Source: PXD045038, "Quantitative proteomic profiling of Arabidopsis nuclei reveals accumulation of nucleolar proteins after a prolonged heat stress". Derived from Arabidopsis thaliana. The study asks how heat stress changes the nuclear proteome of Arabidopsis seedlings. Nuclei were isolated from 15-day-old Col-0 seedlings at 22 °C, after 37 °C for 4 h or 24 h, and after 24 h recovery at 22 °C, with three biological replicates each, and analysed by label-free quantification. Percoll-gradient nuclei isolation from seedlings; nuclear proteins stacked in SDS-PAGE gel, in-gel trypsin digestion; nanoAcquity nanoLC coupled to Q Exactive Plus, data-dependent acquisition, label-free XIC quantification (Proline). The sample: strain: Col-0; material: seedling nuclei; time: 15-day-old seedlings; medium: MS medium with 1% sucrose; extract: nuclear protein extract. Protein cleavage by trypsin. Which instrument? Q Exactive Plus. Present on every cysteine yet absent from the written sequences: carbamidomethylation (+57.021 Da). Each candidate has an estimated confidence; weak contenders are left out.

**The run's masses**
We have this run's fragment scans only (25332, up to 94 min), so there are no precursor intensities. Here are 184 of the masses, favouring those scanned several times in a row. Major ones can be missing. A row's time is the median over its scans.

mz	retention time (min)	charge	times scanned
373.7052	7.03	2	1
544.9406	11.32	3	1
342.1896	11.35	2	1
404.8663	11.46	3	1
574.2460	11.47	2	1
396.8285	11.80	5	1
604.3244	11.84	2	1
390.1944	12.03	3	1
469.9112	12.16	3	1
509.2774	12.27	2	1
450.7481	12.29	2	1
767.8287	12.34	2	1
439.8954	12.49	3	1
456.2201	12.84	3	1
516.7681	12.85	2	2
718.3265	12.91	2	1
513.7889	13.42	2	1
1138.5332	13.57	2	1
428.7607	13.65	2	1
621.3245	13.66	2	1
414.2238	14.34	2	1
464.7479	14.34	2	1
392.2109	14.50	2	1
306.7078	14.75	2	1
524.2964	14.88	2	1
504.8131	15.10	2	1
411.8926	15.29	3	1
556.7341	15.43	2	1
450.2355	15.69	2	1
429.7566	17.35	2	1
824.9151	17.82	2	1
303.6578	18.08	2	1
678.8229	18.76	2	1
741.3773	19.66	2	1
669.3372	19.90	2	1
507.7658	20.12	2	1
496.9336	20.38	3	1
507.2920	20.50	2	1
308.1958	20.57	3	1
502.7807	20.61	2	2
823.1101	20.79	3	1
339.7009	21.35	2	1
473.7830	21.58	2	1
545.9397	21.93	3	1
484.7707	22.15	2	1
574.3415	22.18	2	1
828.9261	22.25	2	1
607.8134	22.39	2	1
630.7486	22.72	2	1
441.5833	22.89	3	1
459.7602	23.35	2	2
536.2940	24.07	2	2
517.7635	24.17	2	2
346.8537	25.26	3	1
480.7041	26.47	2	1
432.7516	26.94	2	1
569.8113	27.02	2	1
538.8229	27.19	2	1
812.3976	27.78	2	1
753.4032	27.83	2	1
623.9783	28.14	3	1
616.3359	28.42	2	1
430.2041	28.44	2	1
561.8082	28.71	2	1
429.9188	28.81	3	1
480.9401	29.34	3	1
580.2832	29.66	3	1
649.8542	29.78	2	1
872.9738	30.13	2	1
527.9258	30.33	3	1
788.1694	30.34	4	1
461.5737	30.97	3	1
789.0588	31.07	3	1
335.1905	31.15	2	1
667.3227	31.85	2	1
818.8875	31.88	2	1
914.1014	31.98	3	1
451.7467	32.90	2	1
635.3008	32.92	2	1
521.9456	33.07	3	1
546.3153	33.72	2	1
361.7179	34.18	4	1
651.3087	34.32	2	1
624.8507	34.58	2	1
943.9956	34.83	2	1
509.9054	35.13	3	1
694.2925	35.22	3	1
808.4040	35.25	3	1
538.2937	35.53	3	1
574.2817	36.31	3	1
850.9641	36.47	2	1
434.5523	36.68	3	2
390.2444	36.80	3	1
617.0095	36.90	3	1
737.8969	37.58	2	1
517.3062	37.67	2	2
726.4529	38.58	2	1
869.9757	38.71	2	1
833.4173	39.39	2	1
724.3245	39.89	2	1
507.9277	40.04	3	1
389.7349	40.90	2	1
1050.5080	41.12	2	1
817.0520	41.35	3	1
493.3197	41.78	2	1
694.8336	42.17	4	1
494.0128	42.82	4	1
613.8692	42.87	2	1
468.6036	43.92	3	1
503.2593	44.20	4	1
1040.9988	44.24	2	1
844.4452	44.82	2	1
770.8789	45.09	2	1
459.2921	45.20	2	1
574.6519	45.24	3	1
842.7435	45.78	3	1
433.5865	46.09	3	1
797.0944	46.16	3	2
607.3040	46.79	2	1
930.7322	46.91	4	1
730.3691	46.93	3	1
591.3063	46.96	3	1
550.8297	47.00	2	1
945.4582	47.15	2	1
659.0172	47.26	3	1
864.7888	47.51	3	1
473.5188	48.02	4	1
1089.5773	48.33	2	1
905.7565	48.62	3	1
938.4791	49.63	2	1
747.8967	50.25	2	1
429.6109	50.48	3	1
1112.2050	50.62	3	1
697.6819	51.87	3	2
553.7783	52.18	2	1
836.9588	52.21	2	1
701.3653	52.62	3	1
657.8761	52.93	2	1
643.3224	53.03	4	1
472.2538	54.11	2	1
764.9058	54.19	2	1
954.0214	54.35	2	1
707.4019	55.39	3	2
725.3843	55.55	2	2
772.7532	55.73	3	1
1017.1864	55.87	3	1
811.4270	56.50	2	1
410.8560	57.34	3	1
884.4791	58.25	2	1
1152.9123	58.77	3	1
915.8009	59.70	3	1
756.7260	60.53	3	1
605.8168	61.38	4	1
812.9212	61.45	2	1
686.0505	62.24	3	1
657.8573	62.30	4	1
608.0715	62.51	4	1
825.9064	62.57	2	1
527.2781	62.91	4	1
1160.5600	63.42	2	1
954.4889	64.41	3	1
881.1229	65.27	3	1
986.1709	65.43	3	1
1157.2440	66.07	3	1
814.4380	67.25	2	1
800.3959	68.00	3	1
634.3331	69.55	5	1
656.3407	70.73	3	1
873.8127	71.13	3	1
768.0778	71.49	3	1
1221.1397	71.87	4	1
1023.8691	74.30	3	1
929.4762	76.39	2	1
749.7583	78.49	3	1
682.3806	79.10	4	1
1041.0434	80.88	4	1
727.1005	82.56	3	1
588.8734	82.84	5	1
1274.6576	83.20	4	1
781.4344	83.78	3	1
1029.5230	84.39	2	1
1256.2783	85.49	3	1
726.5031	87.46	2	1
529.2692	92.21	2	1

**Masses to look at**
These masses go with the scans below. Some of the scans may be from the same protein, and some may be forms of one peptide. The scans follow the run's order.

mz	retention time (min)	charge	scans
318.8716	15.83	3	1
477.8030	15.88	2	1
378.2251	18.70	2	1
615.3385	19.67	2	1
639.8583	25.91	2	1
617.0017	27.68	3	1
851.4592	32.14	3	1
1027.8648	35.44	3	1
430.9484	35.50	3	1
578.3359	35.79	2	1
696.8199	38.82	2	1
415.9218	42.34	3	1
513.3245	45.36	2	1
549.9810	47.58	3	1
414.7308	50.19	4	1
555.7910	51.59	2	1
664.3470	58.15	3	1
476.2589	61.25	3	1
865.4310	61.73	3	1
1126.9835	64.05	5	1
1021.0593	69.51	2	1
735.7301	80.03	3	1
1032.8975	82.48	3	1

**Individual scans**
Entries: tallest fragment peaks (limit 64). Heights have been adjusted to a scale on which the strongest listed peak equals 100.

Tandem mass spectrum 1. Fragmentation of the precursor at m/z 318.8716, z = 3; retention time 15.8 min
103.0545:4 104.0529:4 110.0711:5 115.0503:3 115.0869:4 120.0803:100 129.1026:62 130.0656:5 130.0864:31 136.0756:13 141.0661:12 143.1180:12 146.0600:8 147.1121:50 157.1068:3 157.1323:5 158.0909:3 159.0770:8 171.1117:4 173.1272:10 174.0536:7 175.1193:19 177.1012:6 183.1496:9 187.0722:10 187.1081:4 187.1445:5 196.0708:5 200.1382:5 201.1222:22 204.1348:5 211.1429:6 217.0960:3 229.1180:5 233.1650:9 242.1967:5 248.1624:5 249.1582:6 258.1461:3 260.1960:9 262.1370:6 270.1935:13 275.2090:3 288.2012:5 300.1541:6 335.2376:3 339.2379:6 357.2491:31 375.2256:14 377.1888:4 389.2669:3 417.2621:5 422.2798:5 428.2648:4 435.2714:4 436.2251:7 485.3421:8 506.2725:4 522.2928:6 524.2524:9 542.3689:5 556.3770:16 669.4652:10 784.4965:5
First choice: VADLAKPLK
P(correct): 99%
Assigned peaks:
y1-H2O 129.1026
y1-NH3 130.0864
a2 143.1180
y1 147.1121
b2 171.1117
a3 258.1461
y2 260.1960
internal ADL 300.1541
y6²⁺ 335.2376
y3-H2O 339.2379
y3 357.2491
y8²⁺ 428.2648
y4 485.3421
y5 556.3770
y6 669.4652
y7 784.4965

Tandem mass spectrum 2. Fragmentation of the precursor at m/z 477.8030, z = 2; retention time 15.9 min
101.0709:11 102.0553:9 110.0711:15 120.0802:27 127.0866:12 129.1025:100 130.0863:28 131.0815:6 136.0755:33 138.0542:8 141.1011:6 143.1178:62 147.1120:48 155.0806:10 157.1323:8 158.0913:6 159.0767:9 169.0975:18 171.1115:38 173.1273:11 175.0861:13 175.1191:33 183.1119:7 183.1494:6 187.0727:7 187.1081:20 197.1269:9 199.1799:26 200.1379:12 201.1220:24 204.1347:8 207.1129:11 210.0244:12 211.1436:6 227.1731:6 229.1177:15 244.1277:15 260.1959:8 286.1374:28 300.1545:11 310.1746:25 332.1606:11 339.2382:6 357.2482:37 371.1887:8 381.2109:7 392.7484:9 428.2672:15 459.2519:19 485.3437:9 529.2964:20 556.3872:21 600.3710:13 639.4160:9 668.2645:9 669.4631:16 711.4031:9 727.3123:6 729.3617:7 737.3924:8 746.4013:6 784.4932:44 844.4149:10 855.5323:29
Same neutral mass as scan 1, at another charge and at about the same time. The peaks in common include that scan's b2, y1, y2, y3, y4, y6, y7 and y8²⁺.
First choice: VADLAKPLK
P(correct): 99%
Assigned peaks:
y1-H2O 129.1025
y1-NH3 130.0863
a2 143.1178
y1 147.1120
b2 171.1115
y2 260.1959
b3 286.1374
internal ADL 300.1545
y3-H2O 339.2382
y3 357.2482
internal ADLA 371.1887
b4-H2O 381.2109
y7²⁺ 392.7484
y8²⁺ 428.2672
y4 485.3437
y6 669.4631
y7 784.4932
y8 855.5323

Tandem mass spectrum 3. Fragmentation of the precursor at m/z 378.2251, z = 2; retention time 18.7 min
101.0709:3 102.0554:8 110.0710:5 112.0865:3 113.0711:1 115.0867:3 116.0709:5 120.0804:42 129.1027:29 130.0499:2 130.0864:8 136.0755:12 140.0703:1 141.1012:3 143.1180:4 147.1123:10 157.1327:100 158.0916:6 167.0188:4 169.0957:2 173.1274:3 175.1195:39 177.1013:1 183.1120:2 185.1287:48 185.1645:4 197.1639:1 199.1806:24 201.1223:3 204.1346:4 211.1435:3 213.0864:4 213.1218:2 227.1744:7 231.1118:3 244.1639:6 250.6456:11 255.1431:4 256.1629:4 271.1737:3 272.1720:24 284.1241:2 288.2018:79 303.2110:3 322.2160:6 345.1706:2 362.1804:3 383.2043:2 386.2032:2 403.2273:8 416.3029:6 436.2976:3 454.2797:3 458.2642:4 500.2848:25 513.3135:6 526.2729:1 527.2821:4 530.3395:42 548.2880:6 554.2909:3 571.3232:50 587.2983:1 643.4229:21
First choice: AIAPDLR
P(correct): 99%
Assigned peaks:
immonium R-NH3 112.0865
internal AP-CO 141.1012
a2 157.1327
y1-NH3 158.0916
internal AP 169.0957
y1 175.1195
b2 185.1287
internal PD 213.0864
y4²⁺ 250.6456
b3 256.1629
y2-NH3 271.1737
internal APD 284.1241
y2 288.2018
y3-NH3 386.2032
y3 403.2273
y4 500.2848
y5-NH3 554.2909
y5 571.3232

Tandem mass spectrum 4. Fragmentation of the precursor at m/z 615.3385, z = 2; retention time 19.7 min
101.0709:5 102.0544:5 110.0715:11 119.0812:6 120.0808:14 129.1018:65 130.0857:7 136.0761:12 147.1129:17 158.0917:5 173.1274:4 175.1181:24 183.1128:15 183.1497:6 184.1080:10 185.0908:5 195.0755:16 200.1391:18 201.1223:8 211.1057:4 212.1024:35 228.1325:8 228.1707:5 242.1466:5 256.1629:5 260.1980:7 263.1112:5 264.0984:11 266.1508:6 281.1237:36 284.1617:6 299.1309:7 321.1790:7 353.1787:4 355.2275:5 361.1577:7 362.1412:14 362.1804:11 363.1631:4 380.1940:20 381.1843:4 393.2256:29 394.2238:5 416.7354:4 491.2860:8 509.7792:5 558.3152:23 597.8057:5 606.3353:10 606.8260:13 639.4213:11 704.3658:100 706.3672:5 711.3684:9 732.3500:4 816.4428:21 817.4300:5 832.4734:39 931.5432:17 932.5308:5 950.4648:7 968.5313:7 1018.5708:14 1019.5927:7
First choice: NPSVKPVDAFR
P(correct): 99%
Assigned peaks:
immonium F 120.0808
y1-NH3 158.0917
y1 175.1181
a2 184.1080
internal PS 185.0908
b2-NH3 195.0755
b2 212.1024
internal VK 228.1707
internal PSV-H2O 266.1508
b3-H2O 281.1237
internal PSV 284.1617
b3 299.1309
b4-H2O 380.1940
b4-NH3 381.1843
y3 393.2256
y7²⁺ 416.7354
y9²⁺ 509.7792
y10²⁺ 558.3152
parent-H2O²⁺ 606.3353
parent-NH3²⁺ 606.8260
y6 704.3658
y7 832.4734
y8 931.5432
y9 1018.5708

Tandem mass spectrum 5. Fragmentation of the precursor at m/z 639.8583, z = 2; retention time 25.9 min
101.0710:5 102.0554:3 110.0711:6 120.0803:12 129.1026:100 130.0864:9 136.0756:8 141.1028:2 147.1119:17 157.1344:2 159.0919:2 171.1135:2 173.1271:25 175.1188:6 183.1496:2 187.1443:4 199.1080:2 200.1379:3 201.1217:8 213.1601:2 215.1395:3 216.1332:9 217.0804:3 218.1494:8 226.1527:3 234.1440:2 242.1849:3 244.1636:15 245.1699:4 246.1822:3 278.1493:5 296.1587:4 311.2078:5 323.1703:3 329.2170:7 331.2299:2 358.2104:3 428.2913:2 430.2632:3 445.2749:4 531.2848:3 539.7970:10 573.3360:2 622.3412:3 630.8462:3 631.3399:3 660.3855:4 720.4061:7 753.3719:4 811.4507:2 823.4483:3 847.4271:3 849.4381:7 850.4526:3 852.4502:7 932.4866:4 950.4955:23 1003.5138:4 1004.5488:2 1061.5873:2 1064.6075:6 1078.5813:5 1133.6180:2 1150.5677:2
First choice: SLKTEFQNLAK
P(correct): 99%
Assigned peaks:
immonium Q 101.0710
immonium E 102.0554
immonium F 120.0803
y1-H2O 129.1026
y1-NH3 130.0864
y1 147.1119
a2 173.1271
y2-H2O 200.1379
b2 201.1217
y2 218.1494
b3-H2O 311.2078
b3 329.2170
y3 331.2299
b4 430.2632
y4 445.2749
b9²⁺ 531.2848
y9²⁺ 539.7970
y5 573.3360
parent-H2O²⁺ 630.8462
parent-NH3²⁺ 631.3399
y6 720.4061
y7 849.4381
y8-H2O 932.4866
y8 950.4955
y9 1078.5813

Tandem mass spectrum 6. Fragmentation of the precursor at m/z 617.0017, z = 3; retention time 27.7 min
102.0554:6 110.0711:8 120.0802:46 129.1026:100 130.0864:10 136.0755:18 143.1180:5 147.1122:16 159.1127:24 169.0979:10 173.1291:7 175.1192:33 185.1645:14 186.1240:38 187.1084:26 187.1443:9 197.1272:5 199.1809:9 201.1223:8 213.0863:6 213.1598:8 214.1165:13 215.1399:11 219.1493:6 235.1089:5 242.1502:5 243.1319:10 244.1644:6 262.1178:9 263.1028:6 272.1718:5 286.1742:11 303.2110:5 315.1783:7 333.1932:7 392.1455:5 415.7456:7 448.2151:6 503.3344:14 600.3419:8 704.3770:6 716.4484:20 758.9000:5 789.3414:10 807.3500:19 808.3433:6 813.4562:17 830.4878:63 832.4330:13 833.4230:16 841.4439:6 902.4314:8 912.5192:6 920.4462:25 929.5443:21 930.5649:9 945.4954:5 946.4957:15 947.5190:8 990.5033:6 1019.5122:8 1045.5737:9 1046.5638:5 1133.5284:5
First choice: GKFDEETLVNVNSIKR
P(correct): 99%
Assigned peaks:
immonium E 102.0554
immonium F 120.0802
b2-NH3 169.0979
internal SI-CO 173.1291
y1 175.1192
internal LV-CO 185.1645
b2 186.1240
internal TL-CO 187.1443
internal TL-H2O 197.1272
internal SI 201.1223
internal LV 213.1598
internal VN 214.1165
internal TL 215.1399
internal FD-CO 235.1089
internal FD 263.1028
y2 303.2110
b3-H2O 315.1783
b3 333.1932
internal FDE 392.1455
y7²⁺ 415.7456
b4 448.2151
y4 503.3344
y5-NH3 600.3419
y6 716.4484
y13²⁺ 758.9000
b7-H2O 789.3414
b7 807.3500
y7-NH3 813.4562
y7 830.4878
y14²⁺ 832.4330
b8-H2O 902.4314
y8-NH3 912.5192
b8 920.4462
y8 929.5443
b9 1019.5122
b10 1133.5284

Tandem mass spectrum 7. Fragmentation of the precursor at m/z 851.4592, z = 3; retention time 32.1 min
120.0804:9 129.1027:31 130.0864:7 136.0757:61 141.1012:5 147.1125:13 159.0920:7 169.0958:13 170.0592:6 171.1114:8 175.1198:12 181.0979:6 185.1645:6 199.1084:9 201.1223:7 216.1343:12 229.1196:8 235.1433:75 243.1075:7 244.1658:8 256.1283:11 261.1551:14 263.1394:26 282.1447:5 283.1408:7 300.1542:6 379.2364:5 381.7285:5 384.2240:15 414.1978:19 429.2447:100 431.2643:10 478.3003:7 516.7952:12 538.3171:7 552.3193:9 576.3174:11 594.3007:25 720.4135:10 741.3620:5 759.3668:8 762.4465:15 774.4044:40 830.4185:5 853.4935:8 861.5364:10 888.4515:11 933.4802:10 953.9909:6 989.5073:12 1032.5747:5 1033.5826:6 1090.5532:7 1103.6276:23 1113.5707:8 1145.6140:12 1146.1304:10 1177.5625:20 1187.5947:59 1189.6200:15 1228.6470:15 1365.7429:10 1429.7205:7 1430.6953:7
First choice: VYPASKPPAIVGGGAPTTNPTFPANK
P(correct): 90%
Assigned peaks:
immonium F 120.0804
y1-H2O 129.1027
y1-NH3 130.0864
immonium Y 136.0757
internal PA-CO 141.1012
y1 147.1125
internal PA 169.0958
internal PT-CO 171.1114
internal PT-H2O 181.0979
internal PT 199.1084
internal SK 216.1343
a2 235.1433
internal GGGA 243.1075
internal PAS 256.1283
y2 261.1551
b2 263.1394
internal PTT-H2O 282.1447
internal PAN 283.1408
internal PTT 300.1542
internal PPAI 379.2364
internal PASK 384.2240
internal PTTN 414.1978
y4 429.2447
internal PPAIV 478.3003
y5 576.3174
y11²⁺ 594.3007
y7 774.4044
y8 888.4515
y20²⁺ 953.9909
y9 989.5073
y10 1090.5532
y24²⁺ 1145.6140
y11 1187.5947
b15 1365.7429
y15 1429.7205

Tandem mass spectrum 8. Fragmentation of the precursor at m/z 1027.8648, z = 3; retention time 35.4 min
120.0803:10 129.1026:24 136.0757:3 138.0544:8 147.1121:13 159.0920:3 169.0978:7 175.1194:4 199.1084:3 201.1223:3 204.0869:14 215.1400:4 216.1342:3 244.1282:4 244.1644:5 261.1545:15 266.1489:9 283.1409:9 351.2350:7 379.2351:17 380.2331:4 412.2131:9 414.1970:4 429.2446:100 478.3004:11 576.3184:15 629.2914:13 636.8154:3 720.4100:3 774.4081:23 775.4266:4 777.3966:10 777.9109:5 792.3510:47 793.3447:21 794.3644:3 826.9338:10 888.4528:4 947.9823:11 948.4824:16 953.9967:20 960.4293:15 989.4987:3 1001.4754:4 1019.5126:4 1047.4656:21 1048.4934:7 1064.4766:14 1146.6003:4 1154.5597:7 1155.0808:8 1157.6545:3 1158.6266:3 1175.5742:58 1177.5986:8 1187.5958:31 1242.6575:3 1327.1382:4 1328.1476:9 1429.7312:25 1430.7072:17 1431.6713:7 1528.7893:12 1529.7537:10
Compared with scan 7, the neutral mass is about 529.22 Da heavier. The peaks in common include that scan's y4, y5, y7, y8, y9, y11, y15 and y20²⁺. Moved by the same mass: scan 7's b2 to 792.3510 (b6 here).
First choice: [Acetyl]-TDDRVYPASKPPAIVGGGAPTTNPTFPANK
P(correct): 99%
Assigned peaks:
immonium F 120.0803
y1-H2O 129.1026
immonium Y 136.0757
y1 147.1121
internal PA 169.0978
internal PT 199.1084
internal SK 216.1342
y2-NH3 244.1282
y2 261.1545
internal PPA 266.1489
internal PAN 283.1409
internal PPAI 379.2351
y4-NH3 412.2131
internal PTTN 414.1970
y4 429.2446
internal PPAIV 478.3004
y5 576.3184
b5 629.2914
b11²⁺ 636.8154
y7 774.4081
b14²⁺ 777.3966
b6 792.3510
b15²⁺ 826.9338
y8 888.4528
b19²⁺ 947.9823
b19²⁺ 13C 948.4824
y20²⁺ 953.9967
b8 960.4293
y9 989.4987
b9 1047.4656
b23²⁺ 1154.5597
b10 1175.5742
y11 1187.5958
y15 1429.7312
y16 1528.7893

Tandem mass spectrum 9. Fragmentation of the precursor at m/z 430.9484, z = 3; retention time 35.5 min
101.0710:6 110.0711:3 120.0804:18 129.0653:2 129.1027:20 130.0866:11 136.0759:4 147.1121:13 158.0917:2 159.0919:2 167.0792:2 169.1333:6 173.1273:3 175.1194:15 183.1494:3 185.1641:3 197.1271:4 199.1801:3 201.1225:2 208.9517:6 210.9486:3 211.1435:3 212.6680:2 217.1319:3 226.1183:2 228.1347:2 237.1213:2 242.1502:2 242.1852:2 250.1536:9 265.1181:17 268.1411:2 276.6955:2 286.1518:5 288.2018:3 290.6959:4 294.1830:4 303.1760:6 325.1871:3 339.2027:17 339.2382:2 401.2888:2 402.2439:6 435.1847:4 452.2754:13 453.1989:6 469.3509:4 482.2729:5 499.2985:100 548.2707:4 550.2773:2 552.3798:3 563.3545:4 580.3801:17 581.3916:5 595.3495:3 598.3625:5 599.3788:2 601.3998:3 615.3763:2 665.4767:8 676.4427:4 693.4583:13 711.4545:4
First choice: KIPLQLVPVQR
P(correct): 99%
Assigned peaks:
immonium Q 101.0710
y1-NH3 158.0917
internal VP-CO 169.1333
y1 175.1194
internal IP-CO 183.1494
internal VP 197.1271
internal IP 211.1435
internal VQ 228.1347
internal LQ 242.1502
b2 242.1852
y4²⁺ 250.1536
y2-NH3 286.1518
b5²⁺ 290.6959
y2 303.1760
internal PVQ 325.1871
internal PLQ 339.2027
b3 339.2382
y3 402.2439
y4-NH3 482.2729
y4 499.2985
b5-NH3 563.3545
b5 580.3801
y5 598.3625
b6-NH3 676.4427
b6 693.4583
y6 711.4545

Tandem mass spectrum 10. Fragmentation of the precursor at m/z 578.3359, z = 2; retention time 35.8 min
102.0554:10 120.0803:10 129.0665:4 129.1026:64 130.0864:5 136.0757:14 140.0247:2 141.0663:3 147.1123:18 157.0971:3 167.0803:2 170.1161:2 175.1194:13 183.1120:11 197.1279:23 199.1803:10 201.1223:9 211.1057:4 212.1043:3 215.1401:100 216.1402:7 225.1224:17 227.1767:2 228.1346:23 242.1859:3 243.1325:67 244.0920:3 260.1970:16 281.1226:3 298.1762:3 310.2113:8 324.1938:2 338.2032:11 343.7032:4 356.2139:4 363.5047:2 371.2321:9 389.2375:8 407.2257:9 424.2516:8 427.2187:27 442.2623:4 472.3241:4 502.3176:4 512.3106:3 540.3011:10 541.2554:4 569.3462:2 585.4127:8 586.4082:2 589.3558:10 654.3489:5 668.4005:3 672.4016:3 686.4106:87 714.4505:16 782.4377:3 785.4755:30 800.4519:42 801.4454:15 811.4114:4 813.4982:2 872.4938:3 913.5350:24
First choice: ELINPSIEIK
P(correct): 99%
Assigned peaks:
a1 102.0554
y1-H2O 129.1026
y1-NH3 130.0864
y1 147.1123
internal SI-H2O 183.1120
internal LI-CO 199.1803
internal SI 201.1223
internal NP 212.1043
a2 215.1401
b2-H2O 225.1224
internal LI 227.1767
internal IN 228.1346
y2-H2O 242.1859
b2 243.1325
y2 260.1970
internal PSI 298.1762
b3-H2O 338.2032
y6²⁺ 343.7032
b3 356.2139
y3-H2O 371.2321
y3 389.2375
internal PSIE 427.2187
y4 502.3176
internal PSIEI 540.3011
y5 589.3558
b6 654.3489
y6-H2O 668.4005
y6 686.4106
y7-H2O 782.4377
y7 800.4519
y8 913.5350

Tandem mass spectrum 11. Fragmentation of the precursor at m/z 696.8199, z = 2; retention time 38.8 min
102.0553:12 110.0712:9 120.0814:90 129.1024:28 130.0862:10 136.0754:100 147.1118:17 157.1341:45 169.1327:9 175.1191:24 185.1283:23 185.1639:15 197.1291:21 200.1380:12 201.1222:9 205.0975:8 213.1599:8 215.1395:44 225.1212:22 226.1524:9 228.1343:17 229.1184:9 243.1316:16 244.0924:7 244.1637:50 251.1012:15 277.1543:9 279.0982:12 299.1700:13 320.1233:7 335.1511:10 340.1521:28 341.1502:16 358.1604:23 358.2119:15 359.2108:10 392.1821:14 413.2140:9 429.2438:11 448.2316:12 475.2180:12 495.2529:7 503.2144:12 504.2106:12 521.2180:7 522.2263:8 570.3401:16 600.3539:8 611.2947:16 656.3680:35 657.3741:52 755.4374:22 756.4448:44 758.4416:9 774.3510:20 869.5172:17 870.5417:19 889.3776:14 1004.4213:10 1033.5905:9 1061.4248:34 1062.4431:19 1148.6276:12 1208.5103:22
First choice: ALFGDDYYICR
P(correct): 99%
Assigned peaks:
immonium F 120.0814
immonium Y 136.0754
a2 157.1341
y1 175.1191
b2 185.1283
internal FGD 320.1233
y2 335.1511
y3 448.2316
y8-H2O²⁺ 522.2263
y4 611.2947
y5 774.3510
y6 889.3776
y7 1004.4213
y8 1061.4248
y9 1208.5103

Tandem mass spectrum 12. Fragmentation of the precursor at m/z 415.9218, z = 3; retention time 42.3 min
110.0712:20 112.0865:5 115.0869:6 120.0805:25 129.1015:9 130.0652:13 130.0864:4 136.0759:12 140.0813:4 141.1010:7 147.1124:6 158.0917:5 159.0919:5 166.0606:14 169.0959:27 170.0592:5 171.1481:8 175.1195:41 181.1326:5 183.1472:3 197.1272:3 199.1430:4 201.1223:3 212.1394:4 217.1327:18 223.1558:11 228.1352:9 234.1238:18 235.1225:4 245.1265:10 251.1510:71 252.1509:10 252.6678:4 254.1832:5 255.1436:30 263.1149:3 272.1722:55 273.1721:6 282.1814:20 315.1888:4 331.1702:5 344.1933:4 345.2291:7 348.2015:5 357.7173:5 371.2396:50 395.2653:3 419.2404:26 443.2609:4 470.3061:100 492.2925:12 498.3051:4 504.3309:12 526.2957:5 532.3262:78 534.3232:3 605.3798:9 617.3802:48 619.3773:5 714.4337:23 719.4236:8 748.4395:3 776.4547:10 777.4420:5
First choice: LHPALPFVVPR
P(correct): 99%
Assigned peaks:
immonium H 110.0712
immonium R-NH3 112.0865
immonium F 120.0805
internal PA-CO 141.1010
y1-NH3 158.0917
internal PA 169.0959
internal VV-CO 171.1481
y1 175.1195
internal VP 197.1272
internal VV 199.1430
b4-H2O²⁺ 201.1223
internal PF-CO 217.1327
a2 223.1558
internal PF 245.1265
b2 251.1510
y2-NH3 255.1436
y2 272.1722
internal PAL 282.1814
b6²⁺ 315.1888
b3 348.2015
y6²⁺ 357.7173
y3 371.2396
b4 419.2404
y4 470.3061
y9²⁺ 498.3051
a5 504.3309
b5 532.3262
y5 617.3802
y6 714.4337
b7 776.4547

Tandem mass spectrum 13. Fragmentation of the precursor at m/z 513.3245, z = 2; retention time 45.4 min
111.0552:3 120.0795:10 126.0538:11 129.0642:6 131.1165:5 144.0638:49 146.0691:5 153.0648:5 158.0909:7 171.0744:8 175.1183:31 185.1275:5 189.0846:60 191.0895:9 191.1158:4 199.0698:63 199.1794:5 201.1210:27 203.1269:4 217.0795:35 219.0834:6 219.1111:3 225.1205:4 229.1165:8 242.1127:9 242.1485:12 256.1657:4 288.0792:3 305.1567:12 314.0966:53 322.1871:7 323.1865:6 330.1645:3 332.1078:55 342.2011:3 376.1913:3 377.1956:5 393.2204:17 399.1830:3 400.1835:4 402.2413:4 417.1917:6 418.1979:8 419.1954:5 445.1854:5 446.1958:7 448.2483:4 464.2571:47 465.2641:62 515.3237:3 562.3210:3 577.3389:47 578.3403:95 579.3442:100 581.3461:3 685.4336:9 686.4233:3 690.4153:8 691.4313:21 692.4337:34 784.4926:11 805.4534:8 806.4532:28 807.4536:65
First choice: LQVGLLGLGR
P(correct): 40%
Also possible: none of these (60%)
Assigned peaks:
y1-NH3 158.0909
y1 175.1183
b2-NH3 225.1205
b2 242.1485
y4 402.2413
y5 515.3237
y7 685.4336
y8 784.4926

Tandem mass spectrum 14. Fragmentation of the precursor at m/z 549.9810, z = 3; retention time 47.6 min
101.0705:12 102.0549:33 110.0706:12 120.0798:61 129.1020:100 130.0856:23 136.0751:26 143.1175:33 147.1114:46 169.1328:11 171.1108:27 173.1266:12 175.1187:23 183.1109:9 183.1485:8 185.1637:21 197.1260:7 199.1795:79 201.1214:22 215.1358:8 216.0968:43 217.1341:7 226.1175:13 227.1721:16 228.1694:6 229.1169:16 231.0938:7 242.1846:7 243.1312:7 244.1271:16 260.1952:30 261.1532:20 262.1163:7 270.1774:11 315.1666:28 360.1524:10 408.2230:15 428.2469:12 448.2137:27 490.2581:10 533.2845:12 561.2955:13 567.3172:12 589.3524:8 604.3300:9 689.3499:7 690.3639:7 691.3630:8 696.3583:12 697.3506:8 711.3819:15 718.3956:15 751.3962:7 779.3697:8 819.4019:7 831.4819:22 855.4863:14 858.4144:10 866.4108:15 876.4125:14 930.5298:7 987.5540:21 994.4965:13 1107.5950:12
First choice: LISQVIKDFASGEIK
P(correct): 99%
Assigned peaks:
immonium Q 101.0705
immonium E 102.0549
immonium F 120.0798
y1-H2O 129.1020
y1-NH3 130.0856
y1 147.1114
a2 199.1795
internal ASG 216.0968
b2 227.1721
y2-H2O 242.1846
y2 260.1952
y4-H2O 428.2469
y5 533.2845
y6 604.3300
y13²⁺ 711.3819
y7 751.3962
y8 866.4108
y9 994.4965
y10 1107.5950

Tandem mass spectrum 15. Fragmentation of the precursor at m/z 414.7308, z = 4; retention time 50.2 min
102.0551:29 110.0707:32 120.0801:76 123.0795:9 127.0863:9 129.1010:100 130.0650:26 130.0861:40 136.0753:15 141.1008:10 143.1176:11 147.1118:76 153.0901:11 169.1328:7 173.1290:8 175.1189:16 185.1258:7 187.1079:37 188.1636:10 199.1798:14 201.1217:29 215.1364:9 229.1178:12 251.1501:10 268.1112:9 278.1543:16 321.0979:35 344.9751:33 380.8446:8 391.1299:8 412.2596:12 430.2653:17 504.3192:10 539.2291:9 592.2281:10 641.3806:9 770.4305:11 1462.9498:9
First choice: TKLSIEDVEHLLMK
P(correct): 90%
Assigned peaks:
immonium E 102.0551
immonium H 110.0707
y1-H2O 129.1010
y1-NH3 130.0861
y1 147.1118
y2 278.1543
b4-H2O 412.2596
b4 430.2653
y4 504.3192
y5 641.3806
y6 770.4305

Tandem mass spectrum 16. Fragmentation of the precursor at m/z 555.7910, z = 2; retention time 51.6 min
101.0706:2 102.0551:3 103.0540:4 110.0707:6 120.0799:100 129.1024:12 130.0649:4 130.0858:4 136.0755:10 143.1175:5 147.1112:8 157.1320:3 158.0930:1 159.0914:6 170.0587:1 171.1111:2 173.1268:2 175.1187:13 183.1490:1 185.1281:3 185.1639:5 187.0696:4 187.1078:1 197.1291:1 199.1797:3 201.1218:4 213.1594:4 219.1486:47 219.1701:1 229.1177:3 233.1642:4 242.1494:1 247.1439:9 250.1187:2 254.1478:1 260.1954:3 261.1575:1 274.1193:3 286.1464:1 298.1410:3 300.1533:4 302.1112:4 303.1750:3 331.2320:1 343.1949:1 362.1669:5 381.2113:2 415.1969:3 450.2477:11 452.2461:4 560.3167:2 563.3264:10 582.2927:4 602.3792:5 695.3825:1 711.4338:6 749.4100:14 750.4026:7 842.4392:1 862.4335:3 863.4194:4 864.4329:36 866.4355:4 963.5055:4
First choice: FVDWLFQR
P(correct): 99%
Assigned peaks:
immonium Q 101.0706
immonium F 120.0799
y1-NH3 158.0930
immonium W 159.0914
y1 175.1187
a2 219.1486
internal LF-CO 233.1642
b2 247.1439
internal LF 261.1575
internal DW-CO 274.1193
y2-NH3 286.1464
internal DW 302.1112
y2 303.1750
b3 362.1669
internal DWL 415.1969
y3 450.2477
y4 563.3264
y5 749.4100
y6 864.4329
y7 963.5055

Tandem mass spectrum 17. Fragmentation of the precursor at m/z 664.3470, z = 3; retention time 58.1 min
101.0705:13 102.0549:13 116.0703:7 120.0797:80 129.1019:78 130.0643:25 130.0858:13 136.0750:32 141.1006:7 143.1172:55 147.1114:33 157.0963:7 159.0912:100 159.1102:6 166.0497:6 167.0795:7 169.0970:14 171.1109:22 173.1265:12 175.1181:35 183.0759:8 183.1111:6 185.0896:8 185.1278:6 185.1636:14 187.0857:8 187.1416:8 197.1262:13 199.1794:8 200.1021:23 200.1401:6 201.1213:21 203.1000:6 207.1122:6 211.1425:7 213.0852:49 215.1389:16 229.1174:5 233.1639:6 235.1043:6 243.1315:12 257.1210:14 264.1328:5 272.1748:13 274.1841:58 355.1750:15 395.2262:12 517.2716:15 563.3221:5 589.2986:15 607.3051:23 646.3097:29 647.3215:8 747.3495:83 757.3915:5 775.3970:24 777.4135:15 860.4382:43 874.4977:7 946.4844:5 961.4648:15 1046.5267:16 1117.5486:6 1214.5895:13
First choice: GLPDPPSLPAWLTEQDVR
P(correct): 99%
Assigned peaks:
immonium Q 101.0705
immonium E 102.0549
a2 143.1172
immonium W 159.0912
b2 171.1109
y1 175.1181
y2 274.1841
internal PAW 355.1750
internal PPSL 395.2262
y4 517.2716
internal PDPPSL 607.3051
y5 646.3097
y6 747.3495
b8 777.4135
y7 860.4382
y8 1046.5267
y9 1117.5486
y10 1214.5895

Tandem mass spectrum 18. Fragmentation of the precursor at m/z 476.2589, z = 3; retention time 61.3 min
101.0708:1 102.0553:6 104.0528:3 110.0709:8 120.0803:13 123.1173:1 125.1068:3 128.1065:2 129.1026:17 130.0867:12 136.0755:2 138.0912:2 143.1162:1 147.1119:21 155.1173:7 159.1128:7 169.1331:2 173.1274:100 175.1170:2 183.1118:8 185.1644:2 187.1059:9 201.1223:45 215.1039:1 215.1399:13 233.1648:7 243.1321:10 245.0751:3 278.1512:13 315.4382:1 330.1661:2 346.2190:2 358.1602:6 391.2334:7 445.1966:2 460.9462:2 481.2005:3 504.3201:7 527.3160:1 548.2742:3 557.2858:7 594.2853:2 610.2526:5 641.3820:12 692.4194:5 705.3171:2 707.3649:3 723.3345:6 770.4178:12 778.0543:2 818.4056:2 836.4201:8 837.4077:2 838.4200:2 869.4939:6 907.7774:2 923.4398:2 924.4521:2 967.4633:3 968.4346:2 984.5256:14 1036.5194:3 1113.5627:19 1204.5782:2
Relative to scan 15, the neutral mass is about 229.14 Da lighter. Recurring here: scan 15's y1, y2, y4, y5 and y6. Shifted by that mass: that scan's b4 to 201.1223 (b2 here).
First choice: LSIEDVEHLLMK
P(correct): 99%
Assigned peaks:
immonium E 102.0553
immonium M 104.0528
immonium H 110.0709
y1-H2O 129.1026
y1-NH3 130.0867
y1 147.1119
a2 173.1274
b2-H2O 183.1118
b2 201.1223
internal IE-CO 215.1399
internal IE 243.1321
internal ED 245.0751
y2 278.1512
internal SIE 330.1661
internal IED 358.1602
y3 391.2334
internal DVEH 481.2005
y4 504.3201
y9-H2O²⁺ 548.2742
y9²⁺ 557.2858
y5 641.3820
y6 770.4178
y7 869.4939
b8 923.4398
y8 984.5256
b9 1036.5194
y9 1113.5627

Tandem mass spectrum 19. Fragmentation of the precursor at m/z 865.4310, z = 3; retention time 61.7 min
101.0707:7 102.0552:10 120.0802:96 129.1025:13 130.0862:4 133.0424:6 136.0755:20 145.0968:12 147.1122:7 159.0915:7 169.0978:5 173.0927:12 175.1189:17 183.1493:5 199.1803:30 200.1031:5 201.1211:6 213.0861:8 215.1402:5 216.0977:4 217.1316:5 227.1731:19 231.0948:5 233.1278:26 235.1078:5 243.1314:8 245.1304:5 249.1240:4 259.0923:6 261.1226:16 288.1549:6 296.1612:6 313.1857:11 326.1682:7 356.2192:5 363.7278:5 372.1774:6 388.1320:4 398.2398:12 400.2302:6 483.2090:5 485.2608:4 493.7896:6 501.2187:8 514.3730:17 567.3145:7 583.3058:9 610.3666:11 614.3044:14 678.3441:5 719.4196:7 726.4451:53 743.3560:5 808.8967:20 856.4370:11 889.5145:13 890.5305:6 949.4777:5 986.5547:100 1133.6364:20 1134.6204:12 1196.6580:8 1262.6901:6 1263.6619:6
First choice: LIEEELETNCTEFPYPDLLIR
P(correct): 99%
Assigned peaks:
immonium E 102.0552
immonium F 120.0802
immonium C(cam) 133.0424
immonium Y 136.0755
y1 175.1189
a2 199.1803
internal PD 213.0861
internal TN 216.0977
internal FP-CO 217.1316
b2 227.1731
internal PY-CO 233.1278
internal FP 245.1304
internal EE 259.0923
internal PY 261.1226
b3 356.2192
y6²⁺ 363.7278
internal IEE 372.1774
internal EEE 388.1320
b4 485.2608
y8²⁺ 493.7896
internal IEEE 501.2187
y4 514.3730
y9²⁺ 567.3145
b5 614.3044
y6 726.4451
b7 856.4370
y7 889.5145
y8 986.5547
y9 1133.6364
y10 1262.6901

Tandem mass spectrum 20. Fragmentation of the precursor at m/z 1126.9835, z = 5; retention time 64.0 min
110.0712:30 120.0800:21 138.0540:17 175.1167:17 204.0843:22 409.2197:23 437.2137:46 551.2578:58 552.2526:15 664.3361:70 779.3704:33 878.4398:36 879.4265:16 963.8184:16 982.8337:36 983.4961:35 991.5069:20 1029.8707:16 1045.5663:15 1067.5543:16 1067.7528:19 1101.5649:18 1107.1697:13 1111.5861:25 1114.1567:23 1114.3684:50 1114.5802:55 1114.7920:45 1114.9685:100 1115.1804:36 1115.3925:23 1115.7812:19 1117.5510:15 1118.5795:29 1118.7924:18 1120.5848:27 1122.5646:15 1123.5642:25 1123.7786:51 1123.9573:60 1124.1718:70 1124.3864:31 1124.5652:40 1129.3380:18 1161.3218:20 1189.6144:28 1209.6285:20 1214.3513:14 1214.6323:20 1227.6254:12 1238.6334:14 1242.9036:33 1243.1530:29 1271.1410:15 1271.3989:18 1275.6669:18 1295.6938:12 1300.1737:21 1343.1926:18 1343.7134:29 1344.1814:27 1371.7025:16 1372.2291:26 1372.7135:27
First choice: no confident match

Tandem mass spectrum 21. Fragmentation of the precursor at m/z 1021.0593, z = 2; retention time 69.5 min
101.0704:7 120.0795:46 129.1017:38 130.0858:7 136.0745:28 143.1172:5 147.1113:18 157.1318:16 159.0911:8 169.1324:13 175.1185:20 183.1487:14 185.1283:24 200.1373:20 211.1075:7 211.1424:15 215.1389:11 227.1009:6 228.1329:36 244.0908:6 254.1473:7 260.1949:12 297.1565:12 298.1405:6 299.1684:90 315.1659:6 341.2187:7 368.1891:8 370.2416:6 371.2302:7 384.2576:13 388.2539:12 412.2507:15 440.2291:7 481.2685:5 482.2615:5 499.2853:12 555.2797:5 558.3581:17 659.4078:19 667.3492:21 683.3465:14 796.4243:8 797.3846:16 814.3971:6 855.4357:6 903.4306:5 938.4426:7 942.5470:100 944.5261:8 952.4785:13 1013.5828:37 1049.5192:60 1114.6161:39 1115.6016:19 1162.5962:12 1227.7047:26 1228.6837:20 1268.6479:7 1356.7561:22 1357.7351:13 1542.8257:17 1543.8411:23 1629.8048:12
First choice: ALNLSWELTAPWTGLQIK
P(correct): 99%
Assigned peaks:
immonium Q 101.0704
y1-H2O 129.1017
y1-NH3 130.0858
y1 147.1113
a2 157.1318
immonium W 159.0911
b2 185.1283
internal LN-CO 200.1373
internal LT 215.1389
internal LN 228.1329
y2 260.1949
internal NLS-H2O 297.1565
b3 299.1684
internal NLS 315.1659
internal LNL 341.2187
y3-H2O 370.2416
y3-NH3 371.2302
a4 384.2576
y3 388.2539
b4 412.2507
b5-H2O 481.2685
b5-NH3 482.2615
b5 499.2853
y5 558.3581
y6 659.4078
b6-H2O 667.3492
internal PWTGLQ 683.3465
b7-NH3 797.3846
b7 814.3971
y8 942.5470
y9 1013.5828
y10 1114.6161
y11 1227.7047
y12 1356.7561
y13 1542.8257
y13 13C 1543.8411

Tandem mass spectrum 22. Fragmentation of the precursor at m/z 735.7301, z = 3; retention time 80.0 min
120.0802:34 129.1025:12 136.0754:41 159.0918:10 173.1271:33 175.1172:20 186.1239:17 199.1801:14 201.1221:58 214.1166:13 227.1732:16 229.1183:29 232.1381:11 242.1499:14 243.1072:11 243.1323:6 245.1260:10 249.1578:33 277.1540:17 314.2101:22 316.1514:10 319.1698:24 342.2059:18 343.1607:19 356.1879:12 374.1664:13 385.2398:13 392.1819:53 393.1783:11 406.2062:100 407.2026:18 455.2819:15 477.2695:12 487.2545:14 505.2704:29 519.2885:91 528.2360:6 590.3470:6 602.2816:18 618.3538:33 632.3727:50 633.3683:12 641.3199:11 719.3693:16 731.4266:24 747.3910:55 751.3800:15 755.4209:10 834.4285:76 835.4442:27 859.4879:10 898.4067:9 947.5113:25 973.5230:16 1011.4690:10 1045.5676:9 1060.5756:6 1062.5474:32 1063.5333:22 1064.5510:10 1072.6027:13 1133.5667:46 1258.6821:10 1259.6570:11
First choice: LYDLLLQNVADLSDLISSGR
P(correct): 99%
Assigned peaks:
immonium Y 136.0754
internal LS-CO 173.1271
y1 175.1172
internal NV-CO 186.1239
internal LL-CO 199.1801
internal LS 201.1221
internal NV 214.1166
internal LL 227.1732
internal DL 229.1183
y2 232.1381
internal LQ 242.1499
internal QN 243.1072
a2 249.1578
b2 277.1540
internal DLS 316.1514
y3 319.1698
b3-H2O 374.1664
b3 392.1819
y4 406.2062
internal DLLL 455.2819
a4 477.2695
b4-H2O 487.2545
b4 505.2704
y5 519.2885
b5 618.3538
y6 632.3727
b6 731.4266
y7 747.3910
y8 834.4285
b7 859.4879
y9 947.5113
b8 973.5230
y10 1062.5474
b9 1072.6027
y11 1133.5667
b11 1258.6821

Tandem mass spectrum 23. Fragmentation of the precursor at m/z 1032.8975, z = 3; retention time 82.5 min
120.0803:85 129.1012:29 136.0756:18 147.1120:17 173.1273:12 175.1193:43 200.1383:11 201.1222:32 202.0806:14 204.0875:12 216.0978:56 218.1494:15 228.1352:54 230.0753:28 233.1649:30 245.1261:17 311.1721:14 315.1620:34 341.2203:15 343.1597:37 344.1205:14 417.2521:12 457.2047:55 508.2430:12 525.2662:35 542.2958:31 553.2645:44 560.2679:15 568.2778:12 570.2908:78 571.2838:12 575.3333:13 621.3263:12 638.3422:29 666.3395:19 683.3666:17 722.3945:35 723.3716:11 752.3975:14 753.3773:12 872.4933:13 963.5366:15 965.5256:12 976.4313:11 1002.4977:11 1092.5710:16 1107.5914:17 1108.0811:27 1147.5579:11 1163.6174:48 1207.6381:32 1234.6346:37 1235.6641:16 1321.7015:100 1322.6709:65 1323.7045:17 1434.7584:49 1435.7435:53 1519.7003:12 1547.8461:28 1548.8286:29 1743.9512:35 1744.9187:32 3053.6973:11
First choice: LNDNLLSIVGAENPVLISAAEQIFSAGGKR
P(correct): 99%
Assigned peaks:
immonium F 120.0803
internal LS-CO 173.1273
y1 175.1193
a2 200.1383
internal LS 201.1222
internal ND-CO 202.0806
internal SAG 216.0978
b2 228.1352
internal ND 230.0753
internal NPV 311.1721
a3 315.1620
internal NLL 341.2203
b3 343.1597
internal NDN 344.1205
y4 417.2521
b4 457.2047
a5 542.2958
b5-NH3 553.2645
b5 570.2908
y6 575.3333
b6-NH3 666.3395
b6 683.3666
y7 722.3945
b7-H2O 752.3975
b7-NH3 753.3773
y17²⁺ 872.4933
y9 963.5366
b9-NH3 965.5256
y10 1092.5710
y22²⁺ 1107.5914
y11 1163.6174
y24²⁺ 1207.6381
y12 1234.6346
y13 1321.7015
y14 1434.7584
y15 1547.8461
parent²⁺ 1548.8286
y17 1743.9512

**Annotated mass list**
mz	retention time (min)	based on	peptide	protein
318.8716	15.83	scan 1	VADLAKPLK	PHOS32 (or a close relative)
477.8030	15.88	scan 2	VADLAKPLK	PHOS32 (or a close relative)
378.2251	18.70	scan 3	AIAPDLR	soluble epoxide hydrolase (A0A178V3C7)
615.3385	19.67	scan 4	NPSVKPVDAFR	soluble epoxide hydrolase (A0A178V3C7)
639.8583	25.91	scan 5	SLKTEFQNLAK	At5g58770
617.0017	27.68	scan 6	GKFDEETLVNVNSIKR	FLAP1
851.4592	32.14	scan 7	VYPASKPPAIVGGGAPTTNPTFPANK	At1g17620 (Q9FPI2)
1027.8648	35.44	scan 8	[Acetyl]-TDDRVYPASKPPAIVGGGAPTTNPTFPANK	At1g17620 (Q9FPI2)
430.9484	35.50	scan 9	KIPLQLVPVQR	CYP71B2
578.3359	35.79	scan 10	ELINPSIEIK	UXS3 (or a close relative)
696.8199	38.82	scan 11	ALFGDDYYICR	soluble epoxide hydrolase (A0A178V3C7)
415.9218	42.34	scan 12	LHPALPFVVPR	CYP71B2
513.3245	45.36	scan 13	LQVGLLGLGR (only a guess)	FLAP1, if the peptide is right
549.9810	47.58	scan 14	LISQVIKDFASGEIK	SPS2 (or a close relative)
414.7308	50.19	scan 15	TKLSIEDVEHLLMK	RPN9A (or a close relative)
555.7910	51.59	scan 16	FVDWLFQR	CYP71B2
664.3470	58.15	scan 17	GLPDPPSLPAWLTEQDVR	soluble epoxide hydrolase (A0A178V3C7)
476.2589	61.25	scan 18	LSIEDVEHLLMK	RPN9A (or a close relative)
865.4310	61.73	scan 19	LIEEELETNCTEFPYPDLLIR	At5g58770
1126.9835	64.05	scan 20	unknown	-
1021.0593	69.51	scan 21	ALNLSWELTAPWTGLQIK	soluble epoxide hydrolase (A0A178V3C7)
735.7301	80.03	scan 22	LYDLLLQNVADLSDLISSGR	Signal recognition particle subunit SRP68 (A0A654GEA1)
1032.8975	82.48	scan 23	LNDNLLSIVGAENPVLISAAEQIFSAGGKR	SPS2

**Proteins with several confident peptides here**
- Scans 3, 4, 11, 17 and 21: 5 peptides of soluble epoxide hydrolase (At4g02340, A0A178V3C7). These scans cover residues 54-60, 132-153, 195-212 and 232-249 of its 324 residues.
- Scans 5 and 19: 2 peptides of Dehydrodolichyl diphosphate synthase 2 (At5g58770, Q56Y11). These scans cover residues 152-162 and 236-256 of its 310 residues.
- Scans 7 and 8: 2 peptides of At1g17620 (At1g17620/F11A6_23, Q9FPI2). These scans cover residues 3-32 of its 265 residues.
- Scans 9, 12 and 16: 3 peptides of Cytochrome P450 71B2 (CYP71B2, O65788). These scans cover residues 230-237, 366-376 and 491-501 of its 502 residues.
- Scans 14 and 23: 2 peptides of Solanesyl diphosphate synthase 2, chloroplastic (SPS2, Q76FS5). These scans cover residues 109-138 and 232-246 of its 417 residues. 1 of the peptides could also come from a close relative.
- Scans 15 and 18: 2 peptides of 26S proteasome non-ATPase regulatory subunit 13 homolog A (RPN9A, Q8RWF0). These scans cover residues 309-322 of its 386 residues. Each could also come from a close relative.